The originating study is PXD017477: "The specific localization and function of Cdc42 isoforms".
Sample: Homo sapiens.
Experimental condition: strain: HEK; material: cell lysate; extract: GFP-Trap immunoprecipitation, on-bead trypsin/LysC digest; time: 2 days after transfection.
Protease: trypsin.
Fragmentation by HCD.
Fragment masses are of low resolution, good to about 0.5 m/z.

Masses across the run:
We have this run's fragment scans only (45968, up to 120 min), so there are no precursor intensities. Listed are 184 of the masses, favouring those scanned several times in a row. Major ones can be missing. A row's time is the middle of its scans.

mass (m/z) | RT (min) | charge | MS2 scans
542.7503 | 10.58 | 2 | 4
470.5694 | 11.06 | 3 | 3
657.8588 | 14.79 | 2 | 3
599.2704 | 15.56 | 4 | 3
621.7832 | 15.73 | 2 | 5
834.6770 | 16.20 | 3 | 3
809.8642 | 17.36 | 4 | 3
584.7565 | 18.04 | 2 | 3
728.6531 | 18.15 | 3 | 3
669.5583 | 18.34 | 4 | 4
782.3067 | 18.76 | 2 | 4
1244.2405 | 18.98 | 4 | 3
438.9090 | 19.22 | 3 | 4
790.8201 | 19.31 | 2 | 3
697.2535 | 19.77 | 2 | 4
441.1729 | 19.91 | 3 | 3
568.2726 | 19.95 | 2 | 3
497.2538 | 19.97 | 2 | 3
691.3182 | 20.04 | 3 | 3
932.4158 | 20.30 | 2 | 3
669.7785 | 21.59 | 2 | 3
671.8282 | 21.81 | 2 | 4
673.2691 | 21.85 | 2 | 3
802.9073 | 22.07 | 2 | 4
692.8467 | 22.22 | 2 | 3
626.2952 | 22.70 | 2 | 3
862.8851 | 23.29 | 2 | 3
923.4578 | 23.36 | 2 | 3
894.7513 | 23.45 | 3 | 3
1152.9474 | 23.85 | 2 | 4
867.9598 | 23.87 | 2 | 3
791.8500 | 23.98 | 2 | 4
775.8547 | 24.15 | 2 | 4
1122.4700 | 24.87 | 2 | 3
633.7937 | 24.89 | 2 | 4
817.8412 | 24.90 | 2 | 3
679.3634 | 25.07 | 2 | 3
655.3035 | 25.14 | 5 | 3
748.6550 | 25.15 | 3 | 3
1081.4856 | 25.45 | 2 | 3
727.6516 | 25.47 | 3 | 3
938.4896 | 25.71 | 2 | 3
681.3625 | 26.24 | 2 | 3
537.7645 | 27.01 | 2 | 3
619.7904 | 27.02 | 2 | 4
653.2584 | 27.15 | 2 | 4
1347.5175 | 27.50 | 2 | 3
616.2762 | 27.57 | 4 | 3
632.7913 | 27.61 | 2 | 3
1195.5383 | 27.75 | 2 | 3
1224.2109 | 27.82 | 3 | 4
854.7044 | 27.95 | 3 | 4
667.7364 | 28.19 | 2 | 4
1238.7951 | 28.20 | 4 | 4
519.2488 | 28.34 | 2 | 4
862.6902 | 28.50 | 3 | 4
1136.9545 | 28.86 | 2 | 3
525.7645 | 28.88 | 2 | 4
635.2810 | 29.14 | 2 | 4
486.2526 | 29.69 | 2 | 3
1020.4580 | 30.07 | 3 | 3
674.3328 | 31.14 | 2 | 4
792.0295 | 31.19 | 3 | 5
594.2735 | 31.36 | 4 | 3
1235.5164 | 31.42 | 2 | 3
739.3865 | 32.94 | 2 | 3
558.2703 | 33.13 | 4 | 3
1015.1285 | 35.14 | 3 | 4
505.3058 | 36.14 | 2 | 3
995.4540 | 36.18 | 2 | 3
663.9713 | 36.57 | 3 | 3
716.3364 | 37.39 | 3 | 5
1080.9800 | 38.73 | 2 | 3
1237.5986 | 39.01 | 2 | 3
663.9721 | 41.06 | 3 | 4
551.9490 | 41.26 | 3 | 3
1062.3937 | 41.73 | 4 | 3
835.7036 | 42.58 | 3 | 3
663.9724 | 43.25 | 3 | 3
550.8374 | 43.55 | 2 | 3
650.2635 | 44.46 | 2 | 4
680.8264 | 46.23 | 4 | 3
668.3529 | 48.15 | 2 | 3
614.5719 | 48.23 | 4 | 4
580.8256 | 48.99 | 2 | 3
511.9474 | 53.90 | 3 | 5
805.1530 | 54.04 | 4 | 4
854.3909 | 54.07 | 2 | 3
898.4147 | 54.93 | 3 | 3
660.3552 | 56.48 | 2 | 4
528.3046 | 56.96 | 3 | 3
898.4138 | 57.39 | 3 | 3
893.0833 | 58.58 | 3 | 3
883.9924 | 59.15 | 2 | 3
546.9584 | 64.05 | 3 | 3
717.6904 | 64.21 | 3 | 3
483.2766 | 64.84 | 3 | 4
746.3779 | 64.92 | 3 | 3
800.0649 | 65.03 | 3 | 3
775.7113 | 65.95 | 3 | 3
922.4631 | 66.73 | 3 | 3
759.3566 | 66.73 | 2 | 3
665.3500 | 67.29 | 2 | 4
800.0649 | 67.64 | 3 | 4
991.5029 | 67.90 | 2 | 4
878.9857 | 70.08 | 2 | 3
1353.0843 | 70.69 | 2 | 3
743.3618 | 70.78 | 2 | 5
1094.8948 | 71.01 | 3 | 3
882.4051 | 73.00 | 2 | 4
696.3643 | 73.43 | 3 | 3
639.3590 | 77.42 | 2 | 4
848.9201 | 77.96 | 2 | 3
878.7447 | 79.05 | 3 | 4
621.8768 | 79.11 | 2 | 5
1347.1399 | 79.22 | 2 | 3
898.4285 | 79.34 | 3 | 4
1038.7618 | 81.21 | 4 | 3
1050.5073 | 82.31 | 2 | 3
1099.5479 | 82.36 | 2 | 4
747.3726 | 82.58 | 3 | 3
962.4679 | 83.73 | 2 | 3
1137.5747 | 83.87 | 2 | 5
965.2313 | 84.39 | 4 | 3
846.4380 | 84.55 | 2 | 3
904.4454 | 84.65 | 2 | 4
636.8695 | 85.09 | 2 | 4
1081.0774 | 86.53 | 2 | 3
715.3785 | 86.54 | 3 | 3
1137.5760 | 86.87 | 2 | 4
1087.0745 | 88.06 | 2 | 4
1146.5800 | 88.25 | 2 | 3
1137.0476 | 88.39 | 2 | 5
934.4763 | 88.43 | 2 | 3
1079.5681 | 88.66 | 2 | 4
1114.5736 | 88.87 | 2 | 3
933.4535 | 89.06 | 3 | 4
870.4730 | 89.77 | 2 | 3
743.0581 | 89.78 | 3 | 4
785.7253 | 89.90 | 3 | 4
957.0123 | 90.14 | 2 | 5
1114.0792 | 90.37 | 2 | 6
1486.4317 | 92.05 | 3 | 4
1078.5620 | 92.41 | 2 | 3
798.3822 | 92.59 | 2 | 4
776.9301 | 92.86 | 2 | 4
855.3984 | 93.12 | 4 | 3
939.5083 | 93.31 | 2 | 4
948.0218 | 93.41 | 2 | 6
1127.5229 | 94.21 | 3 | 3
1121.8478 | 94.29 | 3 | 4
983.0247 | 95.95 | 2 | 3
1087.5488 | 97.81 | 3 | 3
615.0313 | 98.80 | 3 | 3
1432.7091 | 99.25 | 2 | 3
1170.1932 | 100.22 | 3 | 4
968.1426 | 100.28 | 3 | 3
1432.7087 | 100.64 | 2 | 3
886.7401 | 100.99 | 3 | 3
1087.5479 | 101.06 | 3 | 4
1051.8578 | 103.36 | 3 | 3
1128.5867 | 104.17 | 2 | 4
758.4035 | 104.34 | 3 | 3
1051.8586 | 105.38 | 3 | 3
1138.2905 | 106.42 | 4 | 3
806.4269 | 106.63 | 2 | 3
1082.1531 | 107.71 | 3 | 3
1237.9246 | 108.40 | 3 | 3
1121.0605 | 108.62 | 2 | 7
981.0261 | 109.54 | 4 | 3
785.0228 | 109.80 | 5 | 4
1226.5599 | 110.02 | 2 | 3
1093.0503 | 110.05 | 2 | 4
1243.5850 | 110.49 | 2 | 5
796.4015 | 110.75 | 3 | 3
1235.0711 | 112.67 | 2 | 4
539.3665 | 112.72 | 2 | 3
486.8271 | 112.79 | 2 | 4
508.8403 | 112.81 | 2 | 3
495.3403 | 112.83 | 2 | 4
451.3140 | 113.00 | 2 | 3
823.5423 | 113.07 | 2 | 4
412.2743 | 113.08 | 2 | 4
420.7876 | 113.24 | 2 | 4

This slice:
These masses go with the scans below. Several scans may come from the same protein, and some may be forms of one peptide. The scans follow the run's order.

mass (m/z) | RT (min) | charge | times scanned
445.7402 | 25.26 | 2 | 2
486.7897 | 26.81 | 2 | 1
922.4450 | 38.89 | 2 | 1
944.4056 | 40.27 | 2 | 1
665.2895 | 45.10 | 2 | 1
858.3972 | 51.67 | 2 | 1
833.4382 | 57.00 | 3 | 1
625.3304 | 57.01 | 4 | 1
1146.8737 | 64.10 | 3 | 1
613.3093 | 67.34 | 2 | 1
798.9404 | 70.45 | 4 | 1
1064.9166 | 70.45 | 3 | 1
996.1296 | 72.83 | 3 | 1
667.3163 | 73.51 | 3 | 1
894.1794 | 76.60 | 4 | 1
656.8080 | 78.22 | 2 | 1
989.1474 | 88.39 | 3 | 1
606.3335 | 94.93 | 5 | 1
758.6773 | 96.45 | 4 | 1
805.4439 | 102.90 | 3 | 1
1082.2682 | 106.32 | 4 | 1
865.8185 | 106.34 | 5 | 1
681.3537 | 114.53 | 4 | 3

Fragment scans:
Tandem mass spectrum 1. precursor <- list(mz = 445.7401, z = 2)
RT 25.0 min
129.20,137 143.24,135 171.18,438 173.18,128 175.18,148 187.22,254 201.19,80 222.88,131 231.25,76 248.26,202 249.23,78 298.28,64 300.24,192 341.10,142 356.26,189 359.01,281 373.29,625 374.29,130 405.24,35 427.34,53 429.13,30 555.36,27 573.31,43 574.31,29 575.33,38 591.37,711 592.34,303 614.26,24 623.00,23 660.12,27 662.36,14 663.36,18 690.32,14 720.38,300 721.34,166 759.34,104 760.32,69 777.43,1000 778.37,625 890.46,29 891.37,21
Fragment assignments: no ion series assigned
Likeliest peptide: no reliable match

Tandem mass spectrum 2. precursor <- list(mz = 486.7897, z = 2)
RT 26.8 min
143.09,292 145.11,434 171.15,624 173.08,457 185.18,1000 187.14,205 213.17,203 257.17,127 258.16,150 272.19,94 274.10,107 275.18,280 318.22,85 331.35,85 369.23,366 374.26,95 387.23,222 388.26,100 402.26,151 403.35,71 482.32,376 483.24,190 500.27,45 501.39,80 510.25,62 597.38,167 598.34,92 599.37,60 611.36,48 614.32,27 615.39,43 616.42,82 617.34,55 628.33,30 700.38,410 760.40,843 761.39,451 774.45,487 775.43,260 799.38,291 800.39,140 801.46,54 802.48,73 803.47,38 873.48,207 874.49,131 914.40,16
Fragment assignments:
a2	185.18
b2	213.17
y2-H2O	257.17
y2-NH3	258.16
y2	275.18
y3	374.26
y5	616.42
y7	760.40
y7 13C	761.39
y8	873.48
y8 13C	874.49
Likeliest peptide: VIGSELVQK
Chance of being right: 0.85
Next best: another sequence or form 0.15

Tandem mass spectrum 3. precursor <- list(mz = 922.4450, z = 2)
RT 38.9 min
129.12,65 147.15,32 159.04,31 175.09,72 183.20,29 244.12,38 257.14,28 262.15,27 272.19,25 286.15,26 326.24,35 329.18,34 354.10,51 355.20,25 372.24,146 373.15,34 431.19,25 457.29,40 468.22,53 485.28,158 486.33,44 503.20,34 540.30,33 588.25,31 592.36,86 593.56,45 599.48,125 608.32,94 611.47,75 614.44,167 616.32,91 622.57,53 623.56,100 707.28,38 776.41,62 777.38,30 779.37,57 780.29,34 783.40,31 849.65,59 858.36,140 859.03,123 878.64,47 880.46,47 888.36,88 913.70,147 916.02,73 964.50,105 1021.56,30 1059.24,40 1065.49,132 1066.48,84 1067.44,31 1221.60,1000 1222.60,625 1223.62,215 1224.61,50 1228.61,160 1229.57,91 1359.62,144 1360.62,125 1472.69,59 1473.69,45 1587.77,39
Fragment assignments:
y1-H2O	129.12
y1	147.15
W immonium	159.04
b3	257.14
y2-NH3	286.15
b4-H2O	354.10
b4	372.24
b4 13C	373.15
a5	457.29
b5-NH3	468.22
b5	485.28
b5 13C	486.33
a6	588.25
y4	592.36
b6	616.32
y5	707.28
b7	779.37
b7 13C	780.29
y15++	858.36
b8	880.46
p-H2O++	913.70
y8	964.50
b10-NH3	1021.56
y9	1065.49
y9 13C	1066.48
y10	1228.61
y10 13C	1229.57
y11	1359.62
y11 13C	1360.62
y12	1472.69
y12 13C	1473.69
y13	1587.77
Likeliest peptide: KGADIMYTGTVDCWRK
Chance of being right: 0.90

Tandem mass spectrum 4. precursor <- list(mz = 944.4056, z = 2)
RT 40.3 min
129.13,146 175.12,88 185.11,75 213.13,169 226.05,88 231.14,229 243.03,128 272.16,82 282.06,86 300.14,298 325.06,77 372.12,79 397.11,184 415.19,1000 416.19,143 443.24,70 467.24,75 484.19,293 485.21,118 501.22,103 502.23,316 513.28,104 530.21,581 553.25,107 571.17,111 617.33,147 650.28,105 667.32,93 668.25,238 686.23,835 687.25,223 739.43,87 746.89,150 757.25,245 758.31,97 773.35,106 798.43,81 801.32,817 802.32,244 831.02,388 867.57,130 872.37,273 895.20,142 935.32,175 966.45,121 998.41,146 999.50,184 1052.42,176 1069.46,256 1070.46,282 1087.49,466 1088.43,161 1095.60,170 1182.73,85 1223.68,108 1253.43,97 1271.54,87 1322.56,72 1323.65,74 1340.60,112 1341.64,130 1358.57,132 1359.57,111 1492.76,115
Fragment assignments:
y2-H2O	213.13
y2	231.14
y3-H2O	300.14
y4-H2O	415.19
y4-H2O 13C	416.19
b10++	443.24
b6	513.28
y5	530.21
y6	617.33
b8-NH3	667.32
y7-H2O	686.23
y7-H2O 13C	687.25
b9	798.43
y8	801.32
y8 13C	802.32
y9	872.37
p-H2O++	935.32
b11-H2O	998.41
b11-NH3	999.50
b12-H2O	1069.46
b12-NH3	1070.46
b12	1087.49
b12 13C	1088.43
b14	1271.54
b15-H2O	1340.60
b15-NH3	1341.64
b15	1358.57
b15 13C	1359.57
Likeliest peptide: LGGSPTNGNSMAPSSPDSDP
Chance of being right: 0.90

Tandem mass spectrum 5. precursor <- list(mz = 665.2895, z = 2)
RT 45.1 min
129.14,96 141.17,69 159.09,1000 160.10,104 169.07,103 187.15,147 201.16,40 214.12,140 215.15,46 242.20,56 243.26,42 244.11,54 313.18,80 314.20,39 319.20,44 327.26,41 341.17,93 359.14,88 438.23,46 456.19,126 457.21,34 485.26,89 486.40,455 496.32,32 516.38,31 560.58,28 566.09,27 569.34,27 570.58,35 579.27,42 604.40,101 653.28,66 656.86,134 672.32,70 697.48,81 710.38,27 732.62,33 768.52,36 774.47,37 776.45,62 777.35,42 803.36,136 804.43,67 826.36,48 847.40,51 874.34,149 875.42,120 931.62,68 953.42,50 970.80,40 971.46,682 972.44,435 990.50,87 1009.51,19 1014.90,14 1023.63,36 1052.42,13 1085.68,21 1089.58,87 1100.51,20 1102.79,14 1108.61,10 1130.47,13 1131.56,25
Fragment assignments:
y1-H2O	129.14
W immonium	159.09
y2-H2O	244.11
y3	319.20
b3-H2O	341.17
b3	359.14
b4 or y4	456.19
y9++	486.40
y5	569.34
y10++	579.27
y6	672.32
y7	803.36
y7 13C	804.43
y8 or b8	874.34
y9-H2O	953.42
y9	971.46
y9 13C	972.44
Likeliest peptide: DGWPAMCIHGDK
Chance of being right: 0.90

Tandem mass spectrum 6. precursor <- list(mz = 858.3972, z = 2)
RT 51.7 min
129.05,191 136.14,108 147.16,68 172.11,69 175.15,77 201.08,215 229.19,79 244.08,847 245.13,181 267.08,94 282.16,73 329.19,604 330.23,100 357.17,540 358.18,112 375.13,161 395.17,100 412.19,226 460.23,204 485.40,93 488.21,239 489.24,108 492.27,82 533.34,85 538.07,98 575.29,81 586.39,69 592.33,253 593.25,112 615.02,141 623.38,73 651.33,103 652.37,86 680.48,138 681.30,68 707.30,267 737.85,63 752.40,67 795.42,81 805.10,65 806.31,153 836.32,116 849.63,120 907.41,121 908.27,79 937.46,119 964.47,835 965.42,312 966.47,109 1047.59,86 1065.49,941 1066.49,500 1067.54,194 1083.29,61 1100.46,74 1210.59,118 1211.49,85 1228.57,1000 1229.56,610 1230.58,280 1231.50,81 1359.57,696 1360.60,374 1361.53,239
Relative to scan 3, this peptide measures about 128.10 Da lighter. Recurring here: that scan's y1, y4, y5, y8, y9, y10 and y11. Shifted by that mass: scan 3's b3 to 129.05 (b2 here), b4 to 244.08 (b3 here), b5 to 357.17 (b4 here), b6 to 488.21 (b5 here), b7 to 651.33 (b6 here).
Fragment assignments:
b2	129.05
Y immonium	136.14
y1	147.16
b3	244.08
a4	329.19
b4	357.17
b4 13C	358.18
a5	460.23
b5	488.21
y3	489.24
y9++	533.34
y4-NH3	575.29
y4	592.33
y4 13C	593.25
y10++	615.02
a6	623.38
b6	651.33
y11++	680.48
y5	707.30
b7	752.40
y6	806.31
p-H2O++	849.63
y7	907.41
y7 13C	908.27
y8	964.47
y8 13C	965.42
y9-H2O	1047.59
y9	1065.49
y9 13C	1066.49
y10-H2O	1210.59
y10	1228.57
y10 13C	1229.56
y11	1359.57
y11 13C	1360.60
Likeliest peptide: GADIMYTGTVDCWRK
Chance of being right: 0.90

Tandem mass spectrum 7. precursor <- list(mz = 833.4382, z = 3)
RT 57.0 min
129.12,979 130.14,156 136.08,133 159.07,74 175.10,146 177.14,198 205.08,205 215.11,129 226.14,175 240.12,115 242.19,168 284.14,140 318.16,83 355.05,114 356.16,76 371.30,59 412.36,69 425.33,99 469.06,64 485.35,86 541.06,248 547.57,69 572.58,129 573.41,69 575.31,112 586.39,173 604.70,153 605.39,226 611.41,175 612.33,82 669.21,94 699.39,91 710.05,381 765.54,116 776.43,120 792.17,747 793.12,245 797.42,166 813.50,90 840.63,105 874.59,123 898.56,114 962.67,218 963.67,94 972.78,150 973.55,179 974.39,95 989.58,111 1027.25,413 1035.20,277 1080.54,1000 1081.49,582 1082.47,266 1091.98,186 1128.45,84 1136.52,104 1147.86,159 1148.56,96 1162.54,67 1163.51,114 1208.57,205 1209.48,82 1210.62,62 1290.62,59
Fragment assignments:
W immonium	159.07
y1	175.10
a2	177.14
b2	205.08
b3	318.16
y3	425.33
y7++	541.06
b5	575.31
y4	611.41
y4 13C	612.33
y9++	669.21
b12++	710.05
y17+++	765.54
y5	797.42
y12++	840.63
y14++	962.67
y15++	1027.25
y7	1080.54
y7 13C	1081.49
y17++	1147.86
y8	1208.57
y8 13C	1209.48
b11	1290.62
Likeliest peptide: GFLKEEDLTEKKPWWWHLR
Chance of being right: 0.99

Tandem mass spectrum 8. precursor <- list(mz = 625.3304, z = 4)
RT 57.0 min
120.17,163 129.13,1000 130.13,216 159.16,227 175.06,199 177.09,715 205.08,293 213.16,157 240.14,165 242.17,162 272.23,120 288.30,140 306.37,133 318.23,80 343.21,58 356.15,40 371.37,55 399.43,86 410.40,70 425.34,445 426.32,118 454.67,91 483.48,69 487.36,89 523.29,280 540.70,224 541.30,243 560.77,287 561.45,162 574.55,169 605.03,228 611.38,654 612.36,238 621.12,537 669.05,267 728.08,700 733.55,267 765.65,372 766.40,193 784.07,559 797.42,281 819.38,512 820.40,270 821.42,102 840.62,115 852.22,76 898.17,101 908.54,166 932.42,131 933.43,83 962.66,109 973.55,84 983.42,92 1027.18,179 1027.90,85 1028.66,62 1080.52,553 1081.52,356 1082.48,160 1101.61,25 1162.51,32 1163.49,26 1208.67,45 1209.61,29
The same neutral mass as scan 7, at another charge and at about the same time. Shared peaks include that scan's y5, y7, y8, y9++, y12++, y14++, y15++ and y17+++.
Fragment assignments:
F immonium	120.17
W immonium	159.16
y1	175.06
a2	177.09
b2	205.08
y3++	213.16
b5++ or y2	288.30
y4++	306.37
b3	318.23
y5++	399.43
b7++	410.40
y3	425.34
y3 13C	426.32
y11+++	523.29
y12+++	560.77
y8++	605.03
y4	611.38
y4 13C	612.36
p-H2O++++	621.12
y9++	669.05
y16+++	728.08
y10++	733.55
y17+++	765.65
y11++	784.07
y5	797.42
b7	819.38
b7 13C	820.40
y12++	840.62
y13++	898.17
b8	932.42
b8 13C	933.43
y14++	962.66
y6	983.42
y15++	1027.18
y7	1080.52
y7 13C	1081.52
b10	1162.51
b10 13C	1163.49
y8	1208.67
y8 13C	1209.61
Likeliest peptide: GFLKEEDLTEKKPWWWHLR
Chance of being right: 0.99

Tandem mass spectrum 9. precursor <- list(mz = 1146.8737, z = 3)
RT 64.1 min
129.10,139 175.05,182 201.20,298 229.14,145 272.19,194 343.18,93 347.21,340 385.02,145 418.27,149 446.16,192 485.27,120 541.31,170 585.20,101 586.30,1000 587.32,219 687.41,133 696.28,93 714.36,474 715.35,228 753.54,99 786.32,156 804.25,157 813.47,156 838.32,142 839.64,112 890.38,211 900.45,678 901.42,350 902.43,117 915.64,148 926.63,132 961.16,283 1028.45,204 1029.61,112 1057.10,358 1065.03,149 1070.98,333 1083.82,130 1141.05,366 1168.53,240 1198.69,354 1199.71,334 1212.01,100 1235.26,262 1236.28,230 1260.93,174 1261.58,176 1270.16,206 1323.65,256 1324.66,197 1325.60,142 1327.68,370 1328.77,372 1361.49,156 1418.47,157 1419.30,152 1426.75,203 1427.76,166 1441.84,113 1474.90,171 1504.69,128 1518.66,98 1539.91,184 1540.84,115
Fragment assignments:
y1	175.05
a2	201.20
b2	229.14
b6-H2O	585.20
y12++	687.41
b8-H2O or y7-NH3	786.32
b8 or b22+++	804.25
y15++	890.38
y8	900.45
y8 13C	901.42
y29+++	1070.98
p-H2O+++	1141.05
y20++	1168.53
b23++	1270.16
y24++	1361.49
y25++	1418.47
b28++	1504.69
y27++	1518.66
Likeliest peptide: DISSSLNSLADSNAREFEEESKQ(deam)PGVSEQQR
Chance of being right: 0.55
Next best: DISSSLNSLADSNAREFEEESKQPGVSEQQR isolated at M+1 0.15; DISSSLNSLADSN(deam)AREFEEESKQPGVSEQQR 0.10; DISSSLNSLADSNAREFEEESKQPGVSEQQ(deam)R 0.05

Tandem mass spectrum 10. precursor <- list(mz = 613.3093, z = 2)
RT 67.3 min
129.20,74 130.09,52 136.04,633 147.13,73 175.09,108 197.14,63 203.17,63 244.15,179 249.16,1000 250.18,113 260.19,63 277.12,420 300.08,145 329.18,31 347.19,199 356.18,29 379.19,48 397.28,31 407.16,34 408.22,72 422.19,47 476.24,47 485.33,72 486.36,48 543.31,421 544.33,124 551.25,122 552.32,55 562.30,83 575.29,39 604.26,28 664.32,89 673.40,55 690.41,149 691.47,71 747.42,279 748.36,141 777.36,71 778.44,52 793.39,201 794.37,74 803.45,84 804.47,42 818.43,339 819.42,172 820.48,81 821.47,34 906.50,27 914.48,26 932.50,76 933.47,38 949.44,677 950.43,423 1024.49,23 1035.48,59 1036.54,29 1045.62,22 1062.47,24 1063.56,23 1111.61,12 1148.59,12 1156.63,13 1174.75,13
Fragment assignments:
y1-H2O	129.20
y1	147.13
y2	244.15
a2	249.16
b2	277.12
y3-H2O	329.18
y3	347.19
b3	408.22
y5	543.31
y5 13C	544.33
p-H2O++	604.26
y6-NH3	673.40
y6	690.41
y6 13C	691.47
y7	747.42
y7 13C	748.36
y8	818.43
y8 13C	819.42
y9-NH3	932.50
y9-NH3 13C	933.47
y9	949.44
y9 13C	950.43
y10-NH3	1045.62
Likeliest peptide: YIMAGFPVCPK
Chance of being right: 0.90

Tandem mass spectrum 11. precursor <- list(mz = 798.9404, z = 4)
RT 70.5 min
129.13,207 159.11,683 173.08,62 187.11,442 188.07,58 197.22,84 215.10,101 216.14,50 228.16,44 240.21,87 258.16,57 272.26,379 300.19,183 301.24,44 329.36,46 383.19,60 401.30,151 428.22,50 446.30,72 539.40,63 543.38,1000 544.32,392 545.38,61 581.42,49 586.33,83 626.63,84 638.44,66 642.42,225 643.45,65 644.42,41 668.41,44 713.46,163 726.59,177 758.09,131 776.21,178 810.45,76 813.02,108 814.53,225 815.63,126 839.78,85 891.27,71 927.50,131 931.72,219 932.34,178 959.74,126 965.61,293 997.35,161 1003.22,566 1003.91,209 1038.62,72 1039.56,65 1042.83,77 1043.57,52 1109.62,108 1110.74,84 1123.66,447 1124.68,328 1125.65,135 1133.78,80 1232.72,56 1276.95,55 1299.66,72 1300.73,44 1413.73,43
Fragment assignments:
a2	159.11
b2	187.11
y2-H2O	258.16
a3	272.26
b3	300.19
b4-H2O	383.19
b4	401.30
y4-H2O	428.22
y4	446.30
y5	543.38
y5 13C	544.32
y12++	626.63
y6	642.42
y6 13C	643.45
y7	713.46
y14++	726.59
b15++	758.09
y15++	776.21
b16-H2O++	813.02
y8	814.53
y8 13C	815.63
y16++	839.78
y9	927.50
y27+++	931.72
y28+++	965.61
y29+++	1003.22
b10	1038.62
y20++	1042.83
b11	1109.62
b11 13C	1110.74
y11	1123.66
y11 13C	1124.68
b22++	1133.78
b13	1299.66
b13 13C	1300.73
b14	1413.73
Likeliest peptide: SVLTPLRGDVASCNTQVAEKPVLTAVPGITR
Chance of being right: 0.90

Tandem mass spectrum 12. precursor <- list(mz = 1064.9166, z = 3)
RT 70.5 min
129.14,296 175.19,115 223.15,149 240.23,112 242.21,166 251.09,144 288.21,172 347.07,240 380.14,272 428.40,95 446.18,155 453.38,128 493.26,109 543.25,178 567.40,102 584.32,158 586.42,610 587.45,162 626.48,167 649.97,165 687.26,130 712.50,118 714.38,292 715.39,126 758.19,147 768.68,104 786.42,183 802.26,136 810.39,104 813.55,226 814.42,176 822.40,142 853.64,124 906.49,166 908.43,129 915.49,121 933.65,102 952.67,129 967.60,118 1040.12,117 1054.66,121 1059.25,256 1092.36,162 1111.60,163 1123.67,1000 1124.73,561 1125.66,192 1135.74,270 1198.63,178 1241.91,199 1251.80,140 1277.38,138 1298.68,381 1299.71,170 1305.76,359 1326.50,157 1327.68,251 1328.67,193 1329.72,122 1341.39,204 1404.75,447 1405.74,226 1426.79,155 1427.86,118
The same neutral mass as scan 11, at another charge and at about the same time. The peaks in common include scan 11's b15++, y4, y5 and y11.
Fragment assignments:
y1	175.19
y4	446.18
y5	543.25
b15++	758.19
b16++	822.40
p-H2O+++	1059.25
y11	1123.67
y11 13C	1124.73
y12	1251.80
Likeliest peptide: SVLTPLRGDVASCNTQVAEKPVLTAVPGITR
Chance of being right: 0.90

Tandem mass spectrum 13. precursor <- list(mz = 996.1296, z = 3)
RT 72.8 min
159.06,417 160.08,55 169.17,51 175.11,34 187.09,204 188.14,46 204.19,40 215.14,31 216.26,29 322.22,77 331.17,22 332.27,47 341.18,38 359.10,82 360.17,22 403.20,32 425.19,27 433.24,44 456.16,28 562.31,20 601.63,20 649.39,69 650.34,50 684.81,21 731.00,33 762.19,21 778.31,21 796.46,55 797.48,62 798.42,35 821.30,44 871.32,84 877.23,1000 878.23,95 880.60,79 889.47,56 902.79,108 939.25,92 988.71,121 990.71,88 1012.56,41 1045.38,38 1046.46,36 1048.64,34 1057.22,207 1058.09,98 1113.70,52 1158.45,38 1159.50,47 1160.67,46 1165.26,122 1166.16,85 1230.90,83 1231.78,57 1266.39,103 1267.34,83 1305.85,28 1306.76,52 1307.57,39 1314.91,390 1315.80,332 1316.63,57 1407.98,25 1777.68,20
Against scan 5, the neutral mass is about 1656.80 Da heavier. Shared peaks include scan 5's b3. Moved by the same mass, divided by the ion's charge: scan 5's y9++ to 1314.91 (y22++ here), y10++ to 1407.98 (y23++ here).
Fragment assignments:
W immonium	159.06
y1	175.11
y2	322.22
a3	331.17
b3-H2O	341.18
b3	359.10
b3 13C	360.17
y3-H2O	433.24
b4	456.16
y11++	731.00
b16++	877.23
y14++	902.79
y23+++	939.25
y16++	988.71
b18++	1012.56
y17++	1057.22
y18++	1113.70
y19++	1165.26
y20++	1230.90
y21++	1266.39
y22++	1314.91
y23++	1407.98
Likeliest peptide: DGWPAMCIHGDKSQPERDWVLNEFR
Chance of being right: 0.90

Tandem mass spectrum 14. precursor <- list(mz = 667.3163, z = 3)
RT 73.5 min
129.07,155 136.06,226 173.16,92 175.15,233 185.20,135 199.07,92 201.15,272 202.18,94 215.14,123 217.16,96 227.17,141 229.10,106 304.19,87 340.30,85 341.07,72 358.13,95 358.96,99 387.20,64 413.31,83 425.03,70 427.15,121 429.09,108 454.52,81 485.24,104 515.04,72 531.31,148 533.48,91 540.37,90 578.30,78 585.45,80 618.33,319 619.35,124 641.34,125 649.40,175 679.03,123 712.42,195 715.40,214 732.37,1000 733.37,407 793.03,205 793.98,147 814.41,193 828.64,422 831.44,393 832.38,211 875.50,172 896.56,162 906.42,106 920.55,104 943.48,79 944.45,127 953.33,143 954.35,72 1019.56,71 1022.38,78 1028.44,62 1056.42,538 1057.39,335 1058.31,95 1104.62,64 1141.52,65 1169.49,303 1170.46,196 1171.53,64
Fragment assignments:
Y immonium	136.06
y1	175.15
y2	304.19
a4	387.20
y4	531.31
b5	578.30
b10++	585.45
y5	618.33
y5 13C	619.35
y6	732.37
y6 13C	733.37
y7-NH3	814.41
y7	831.44
y7 13C	832.38
y8	944.45
b8	953.33
b8 13C	954.35
a9	1028.44
b9	1056.42
b9 13C	1057.39
a10	1141.52
b10	1169.49
b10 13C	1170.46
Likeliest peptide: GYGHYFDLCLVNSNLER
Chance of being right: 0.90

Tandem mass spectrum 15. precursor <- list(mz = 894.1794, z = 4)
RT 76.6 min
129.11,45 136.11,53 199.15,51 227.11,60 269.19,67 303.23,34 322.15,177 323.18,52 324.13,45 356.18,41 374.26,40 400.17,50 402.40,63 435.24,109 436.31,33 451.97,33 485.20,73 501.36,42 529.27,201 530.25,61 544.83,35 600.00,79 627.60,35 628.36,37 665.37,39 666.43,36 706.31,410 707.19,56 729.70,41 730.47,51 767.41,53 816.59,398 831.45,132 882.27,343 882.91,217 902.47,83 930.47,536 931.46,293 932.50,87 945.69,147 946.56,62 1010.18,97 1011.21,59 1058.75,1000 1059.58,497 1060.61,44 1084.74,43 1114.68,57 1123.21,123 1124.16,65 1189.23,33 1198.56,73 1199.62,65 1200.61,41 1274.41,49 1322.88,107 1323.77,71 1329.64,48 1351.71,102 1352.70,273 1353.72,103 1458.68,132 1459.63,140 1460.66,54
Fragment assignments:
y1-H2O	129.11
y3	303.23
y4-H2O	356.18
y4	374.26
y5-H2O	485.20
y16+++	544.83
b11++	600.00
b12++	665.37
y20+++	706.31
y16++	816.59
b6	831.45
y26+++	882.27
a7	902.47
b7	930.47
b7 13C	931.46
y18++	945.69
y19++	1010.18
y20++	1058.75
b9	1084.74
y21++	1123.21
b11	1198.56
b11 13C	1199.62
y25++	1274.41
y26++	1322.88
b12	1329.64
b13	1458.68
y14-H2O	1459.63
Likeliest peptide: YPDRWIVPGGGMEPEEEPGGAAVREVYEEAGVK
Chance of being right: 0.90

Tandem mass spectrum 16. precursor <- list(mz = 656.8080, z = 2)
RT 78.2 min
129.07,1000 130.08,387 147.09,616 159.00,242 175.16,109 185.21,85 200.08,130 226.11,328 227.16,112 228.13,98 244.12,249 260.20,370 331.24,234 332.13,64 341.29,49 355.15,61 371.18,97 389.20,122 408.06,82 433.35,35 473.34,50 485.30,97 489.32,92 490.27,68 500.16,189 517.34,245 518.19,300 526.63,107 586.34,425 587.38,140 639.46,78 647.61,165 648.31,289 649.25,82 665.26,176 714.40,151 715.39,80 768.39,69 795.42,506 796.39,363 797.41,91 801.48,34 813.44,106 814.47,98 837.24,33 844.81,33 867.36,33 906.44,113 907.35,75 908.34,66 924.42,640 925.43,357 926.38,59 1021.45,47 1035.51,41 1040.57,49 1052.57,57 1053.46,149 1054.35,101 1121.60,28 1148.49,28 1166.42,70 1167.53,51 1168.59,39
Fragment assignments:
y1-H2O	129.07
y1	147.09
W immonium	159.00
y2	260.20
y3	331.24
b3-H2O	371.18
b3	389.20
b4-H2O	500.16
y4	517.34
b4	518.19
p-H2O++	647.61
y5	648.31
y5 13C	649.25
b5	665.26
a6	768.39
y6	795.42
y7-H2O	906.44
y7	924.42
y7 13C	925.43
y8	1052.57
b8	1053.46
b8 13C	1054.35
b9-H2O	1148.49
b9	1166.42
Likeliest peptide: [+42.0106]-CDKEFMWALK
Chance of being right: 0.90

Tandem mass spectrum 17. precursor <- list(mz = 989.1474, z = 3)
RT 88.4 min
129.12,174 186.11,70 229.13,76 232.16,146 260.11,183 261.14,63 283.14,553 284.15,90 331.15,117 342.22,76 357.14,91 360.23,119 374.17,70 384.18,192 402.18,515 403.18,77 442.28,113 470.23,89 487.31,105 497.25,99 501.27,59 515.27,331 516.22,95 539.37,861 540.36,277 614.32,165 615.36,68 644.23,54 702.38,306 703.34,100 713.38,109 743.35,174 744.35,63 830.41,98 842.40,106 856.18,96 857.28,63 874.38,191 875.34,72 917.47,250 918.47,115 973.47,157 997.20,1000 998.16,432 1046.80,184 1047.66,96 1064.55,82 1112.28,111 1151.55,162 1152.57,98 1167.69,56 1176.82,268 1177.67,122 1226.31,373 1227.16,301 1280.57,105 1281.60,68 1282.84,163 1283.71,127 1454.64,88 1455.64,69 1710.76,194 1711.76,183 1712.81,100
Fragment assignments:
y2	232.16
b3	260.11
b4	331.15
a5	374.17
b5-H2O	384.18
b5	402.18
b5 13C	403.18
y4	442.28
b10++ or a6	487.31
b6-H2O	497.25
b6	515.27
b6 13C	516.22
y5	539.37
y5 13C	540.36
b7	614.32
b7 13C	615.36
y6	702.38
y6 13C	703.34
b8	743.35
b8 13C	744.35
y7	830.41
y15++	856.18
b9	874.38
b9 13C	875.34
y8	917.47
y8 13C	918.47
b10	973.47
y18++	997.20
y19++	1046.80
y9	1064.55
y20++	1112.28
y10	1151.55
y10 13C	1152.57
y21-H2O++	1167.69
y21++	1176.82
y22++	1226.31
y11	1280.57
y11 13C	1281.60
y23++	1282.84
y15	1710.76
y15 13C	1711.76
Likeliest peptide: SGDAAIVEMVPGKPMCVESFSQYPPLGR
Chance of being right: 0.90

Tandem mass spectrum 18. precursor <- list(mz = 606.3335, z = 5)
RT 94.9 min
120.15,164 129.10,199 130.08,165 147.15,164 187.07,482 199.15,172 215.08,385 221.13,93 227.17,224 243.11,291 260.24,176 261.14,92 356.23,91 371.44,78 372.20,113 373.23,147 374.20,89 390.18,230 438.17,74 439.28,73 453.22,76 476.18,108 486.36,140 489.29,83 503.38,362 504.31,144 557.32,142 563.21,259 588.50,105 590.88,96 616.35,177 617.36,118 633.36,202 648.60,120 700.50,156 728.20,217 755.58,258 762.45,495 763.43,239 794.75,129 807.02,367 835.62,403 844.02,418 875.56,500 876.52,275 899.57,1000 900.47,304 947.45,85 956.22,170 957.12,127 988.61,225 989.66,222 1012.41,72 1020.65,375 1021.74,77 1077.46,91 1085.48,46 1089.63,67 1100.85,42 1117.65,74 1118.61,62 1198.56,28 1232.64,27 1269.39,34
Fragment assignments:
F immonium	120.15
y1-H2O	129.10
y1	147.15
a2	187.07
b2	215.08
y2-NH3	243.11
y2	260.24
y3-NH3	356.23
b7++	372.20
y3	373.23
y7++	438.17
y4	486.36
b16+++	557.32
y5-NH3 or y10++	616.35
y5	633.36
b14++	755.58
y6	762.45
y6 13C	763.43
b15++	807.02
b16++	835.62
y15-H2O++	844.02
y7	875.56
y7 13C	876.52
b17++	899.57
b18-NH3++ or b18-H2O++	947.45
b18++	956.22
y8	988.61
b19++	1020.65
b20++	1077.46
b10	1089.63
y9	1117.65
y9 13C	1118.61
Likeliest peptide: TLEGGRKPLHYAADCGQLEILEFLLLK
Chance of being right: 0.90

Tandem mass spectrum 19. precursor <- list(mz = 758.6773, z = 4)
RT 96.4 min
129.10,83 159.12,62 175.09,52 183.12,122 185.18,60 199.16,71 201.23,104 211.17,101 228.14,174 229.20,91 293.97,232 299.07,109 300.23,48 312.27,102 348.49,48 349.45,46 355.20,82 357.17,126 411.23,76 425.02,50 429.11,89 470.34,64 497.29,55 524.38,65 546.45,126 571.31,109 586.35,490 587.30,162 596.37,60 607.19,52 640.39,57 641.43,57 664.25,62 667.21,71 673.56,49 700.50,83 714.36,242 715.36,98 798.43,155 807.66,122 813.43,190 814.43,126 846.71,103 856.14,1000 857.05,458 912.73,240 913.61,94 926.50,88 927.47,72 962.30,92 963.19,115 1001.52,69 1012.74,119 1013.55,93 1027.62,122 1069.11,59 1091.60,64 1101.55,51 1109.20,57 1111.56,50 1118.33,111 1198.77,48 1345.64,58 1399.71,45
Fragment assignments:
y1-H2O	129.10
b2-NH3	211.17
b2	228.14
b3	357.17
b4	470.34
y15+++	571.31
y12++	700.50
b8	798.43
y14++	807.66
y15++	856.14
y16++	912.73
y17++	962.30
y8	1001.52
y18++	1012.74
y19++	1069.11
b11-H2O	1091.60
y12	1399.71
Likeliest peptide: VQELGLSAPLTVLPTITCGHTIEILREK
Chance of being right: 0.90

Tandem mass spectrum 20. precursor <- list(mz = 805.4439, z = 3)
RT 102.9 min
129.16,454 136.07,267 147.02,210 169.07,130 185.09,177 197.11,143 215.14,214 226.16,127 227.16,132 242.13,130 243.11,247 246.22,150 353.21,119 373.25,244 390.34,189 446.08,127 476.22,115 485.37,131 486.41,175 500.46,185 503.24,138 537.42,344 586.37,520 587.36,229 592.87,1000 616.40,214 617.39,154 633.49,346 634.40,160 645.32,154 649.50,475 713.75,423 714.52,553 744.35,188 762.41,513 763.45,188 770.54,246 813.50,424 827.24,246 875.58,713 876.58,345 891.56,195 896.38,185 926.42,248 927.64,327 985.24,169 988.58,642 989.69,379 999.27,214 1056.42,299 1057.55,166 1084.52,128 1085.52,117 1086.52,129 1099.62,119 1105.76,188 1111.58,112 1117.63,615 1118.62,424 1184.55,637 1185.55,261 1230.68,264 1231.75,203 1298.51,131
Relative to scan 18, the neutral mass is about 613.32 Da lighter. Recurring here: that scan's y1, y3, y4, y5, y6, y7, y8 and y9. Moved by the same mass, divided by the ion's charge: scan 18's b10 to 476.22 (b4 here), b15++ to 500.46 (b9++ here), b17++ to 592.87 (b11++ here), b18++ to 649.50 (b12++ here), b19++ to 713.75 (b13++ here).
Fragment assignments:
Y immonium	136.07
y1	147.02
b2	226.16
y2-H2O	242.13
y2-NH3	243.11
y3	373.25
b4	476.22
y4	486.41
b9++	500.46
b11++	592.87
y5	633.49
y5 13C	634.40
b12++	649.50
b13++	713.75
y6-H2O	744.35
y6	762.41
y6 13C	763.45
b14++	770.54
b15++	827.24
y7	875.58
y7 13C	876.58
b16++	891.56
b8	896.38
y8	988.58
y8 13C	989.69
b10	1056.42
b10 13C	1057.55
y9-H2O	1099.62
y9	1117.63
y9 13C	1118.62
b11	1184.55
b11 13C	1185.55
y10	1230.68
y10 13C	1231.75
Likeliest peptide: KPLHYAADCGQLEILEFLLLK
Chance of being right: 0.90

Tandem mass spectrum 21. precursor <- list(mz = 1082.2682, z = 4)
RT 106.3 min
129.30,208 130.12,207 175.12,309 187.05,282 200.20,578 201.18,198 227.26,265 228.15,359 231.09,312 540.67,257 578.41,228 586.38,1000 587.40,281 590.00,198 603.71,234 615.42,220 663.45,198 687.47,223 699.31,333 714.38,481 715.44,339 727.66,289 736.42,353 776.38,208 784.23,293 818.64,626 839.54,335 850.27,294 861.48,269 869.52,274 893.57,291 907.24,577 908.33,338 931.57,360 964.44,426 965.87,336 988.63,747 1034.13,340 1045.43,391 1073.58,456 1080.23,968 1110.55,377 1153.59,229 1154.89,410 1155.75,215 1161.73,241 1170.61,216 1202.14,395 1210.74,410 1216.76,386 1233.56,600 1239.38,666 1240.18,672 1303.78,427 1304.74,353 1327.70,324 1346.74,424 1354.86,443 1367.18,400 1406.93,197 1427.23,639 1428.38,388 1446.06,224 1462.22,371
Fragment assignments:
y1	175.12
a2	200.20
b2	228.15
b6	699.31
b14++	736.42
y14++	839.54
y6	850.27
y23+++	869.52
y7	907.24
y7 13C	908.33
y16++	931.57
y19++	1080.23
y20++ or b11-NH3	1153.59
b11	1170.61
y21++	1210.74
y22++	1239.38
y23++	1303.78
Likeliest peptide: NLSDIRGPSTEATEFTEGNFAILALGGGYLHWGHFEMMR isolated at M+1
Chance of being right: 0.60
Next best: NLSDIRGPSTEATEFTEGN(deam)FAILALGGGYLHWGHFEMMR 0.20; another sequence or form 0.20

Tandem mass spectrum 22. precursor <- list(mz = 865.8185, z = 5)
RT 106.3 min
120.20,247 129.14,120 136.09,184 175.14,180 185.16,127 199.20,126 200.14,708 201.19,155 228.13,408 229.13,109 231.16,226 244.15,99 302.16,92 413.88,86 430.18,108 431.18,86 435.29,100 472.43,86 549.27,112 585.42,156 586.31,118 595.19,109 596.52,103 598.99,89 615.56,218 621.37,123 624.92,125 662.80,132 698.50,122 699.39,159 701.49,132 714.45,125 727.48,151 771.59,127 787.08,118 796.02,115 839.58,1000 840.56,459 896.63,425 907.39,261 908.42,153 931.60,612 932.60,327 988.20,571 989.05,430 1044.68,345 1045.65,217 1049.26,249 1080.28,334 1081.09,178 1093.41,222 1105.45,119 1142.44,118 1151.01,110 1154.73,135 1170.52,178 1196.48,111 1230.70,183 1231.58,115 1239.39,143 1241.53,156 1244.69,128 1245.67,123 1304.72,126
Fragment assignments:
F immonium	120.20
Y immonium	136.09
y1	175.14
a2	200.14
b2	228.13
b4	430.18
b12++	621.37
b6	699.39
y14++	839.58
y7	907.39
y7 13C	908.42
y16++	931.60
y17++	988.20
y18++	1044.68
y19++	1080.28
y8	1093.41
b11	1170.52
y22++	1239.39
b12	1241.53
Likeliest peptide: NLSDIRGPSTEATEFTEGNFAILALGGGYLHWGHFEMMR
Chance of being right: 0.90

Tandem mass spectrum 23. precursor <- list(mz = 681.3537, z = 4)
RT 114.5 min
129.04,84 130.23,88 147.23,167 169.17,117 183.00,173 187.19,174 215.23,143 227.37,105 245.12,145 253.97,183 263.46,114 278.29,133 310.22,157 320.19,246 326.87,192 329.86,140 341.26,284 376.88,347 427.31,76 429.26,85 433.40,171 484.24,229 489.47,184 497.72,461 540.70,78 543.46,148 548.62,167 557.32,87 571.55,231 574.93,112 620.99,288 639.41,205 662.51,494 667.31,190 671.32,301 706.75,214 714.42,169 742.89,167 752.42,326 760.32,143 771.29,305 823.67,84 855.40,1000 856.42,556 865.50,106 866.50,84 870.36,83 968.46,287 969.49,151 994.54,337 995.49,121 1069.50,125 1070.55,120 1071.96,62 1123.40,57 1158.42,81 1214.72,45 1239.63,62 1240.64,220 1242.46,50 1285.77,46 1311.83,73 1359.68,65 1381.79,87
Fragment assignments: no ion series assigned
Likeliest peptide: no reliable match

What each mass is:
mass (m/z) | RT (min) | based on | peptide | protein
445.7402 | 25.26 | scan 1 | unassigned | -
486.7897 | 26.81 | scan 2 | VIGSELVQK | PSMC2
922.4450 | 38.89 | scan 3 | KGADIMYTGTVDCWRK | SLC25A6 (or a close relative)
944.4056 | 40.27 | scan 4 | LGGSPTNGNSMAPSSPDSDP | NUDT10 (or a close relative)
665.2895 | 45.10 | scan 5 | DGWPAMCIHGDK | DDX17
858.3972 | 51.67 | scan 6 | GADIMYTGTVDCWRK | SLC25A6 (or a close relative)
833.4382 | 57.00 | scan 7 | GFLKEEDLTEKKPWWWHLR | CBS
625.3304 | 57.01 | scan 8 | GFLKEEDLTEKKPWWWHLR | CBS
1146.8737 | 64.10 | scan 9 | DISSSLNSLADSNAREFEEESKQ(deam)PGVSEQQR (modification uncertain) | MTA2
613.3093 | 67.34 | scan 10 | YIMAGFPVCPK | PDE12
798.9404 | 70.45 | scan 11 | SVLTPLRGDVASCNTQVAEKPVLTAVPGITR | ZC3H11A
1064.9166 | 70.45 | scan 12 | SVLTPLRGDVASCNTQVAEKPVLTAVPGITR | ZC3H11A
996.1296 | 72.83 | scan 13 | DGWPAMCIHGDKSQPERDWVLNEFR | DDX17
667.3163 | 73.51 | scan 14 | GYGHYFDLCLVNSNLER | MPP2
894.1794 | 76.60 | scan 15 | YPDRWIVPGGGMEPEEEPGGAAVREVYEEAGVK | NUDT10 (or a close relative)
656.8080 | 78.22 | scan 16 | [+42.0106]-CDKEFMWALK | MTPN
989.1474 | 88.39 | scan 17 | SGDAAIVEMVPGKPMCVESFSQYPPLGR | EEF1A2
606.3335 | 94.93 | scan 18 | TLEGGRKPLHYAADCGQLEILEFLLLK | MTPN
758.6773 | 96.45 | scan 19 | VQELGLSAPLTVLPTITCGHTIEILREK | CBS
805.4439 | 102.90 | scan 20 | KPLHYAADCGQLEILEFLLLK | MTPN
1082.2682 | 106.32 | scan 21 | NLSDIRGPSTEATEFTEGNFAILALGGGYLHWGHFEMMR isolated at M+1 (uncertain) | MRPL16, if the peptide is right
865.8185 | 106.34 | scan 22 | NLSDIRGPSTEATEFTEGNFAILALGGGYLHWGHFEMMR | MRPL16
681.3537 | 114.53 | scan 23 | unassigned | -

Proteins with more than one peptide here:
- Scans 3 and 6: 2 peptides of ADP/ATP translocase 3 (SLC25A6, P12236). These scans cover residues 245-260 of its 298 residues. Each could also come from a close relative.
- Scans 4 and 15: 2 peptides of Diphosphoinositol polyphosphate phosphohydrolase 3-alpha (NUDT10, Q8NFP7). These scans cover residues 41-73 and 145-164 of its 164 residues. Each could also come from a close relative.
- Scans 5 and 13: 2 peptides of Probable ATP-dependent RNA helicase DDX17 (DDX17, Q92841). These scans cover residues 441-465 of its 729 residues.
- Scans 7, 8 and 19: 2 peptides of Cystathionine beta-synthase (CBS, P35520). These scans cover residues 395-441 of its 551 residues.
- Scans 16, 18 and 20: 3 peptides of Myotrophin (MTPN, P58546). These scans cover residues 2-11 and 31-57 of its 118 residues.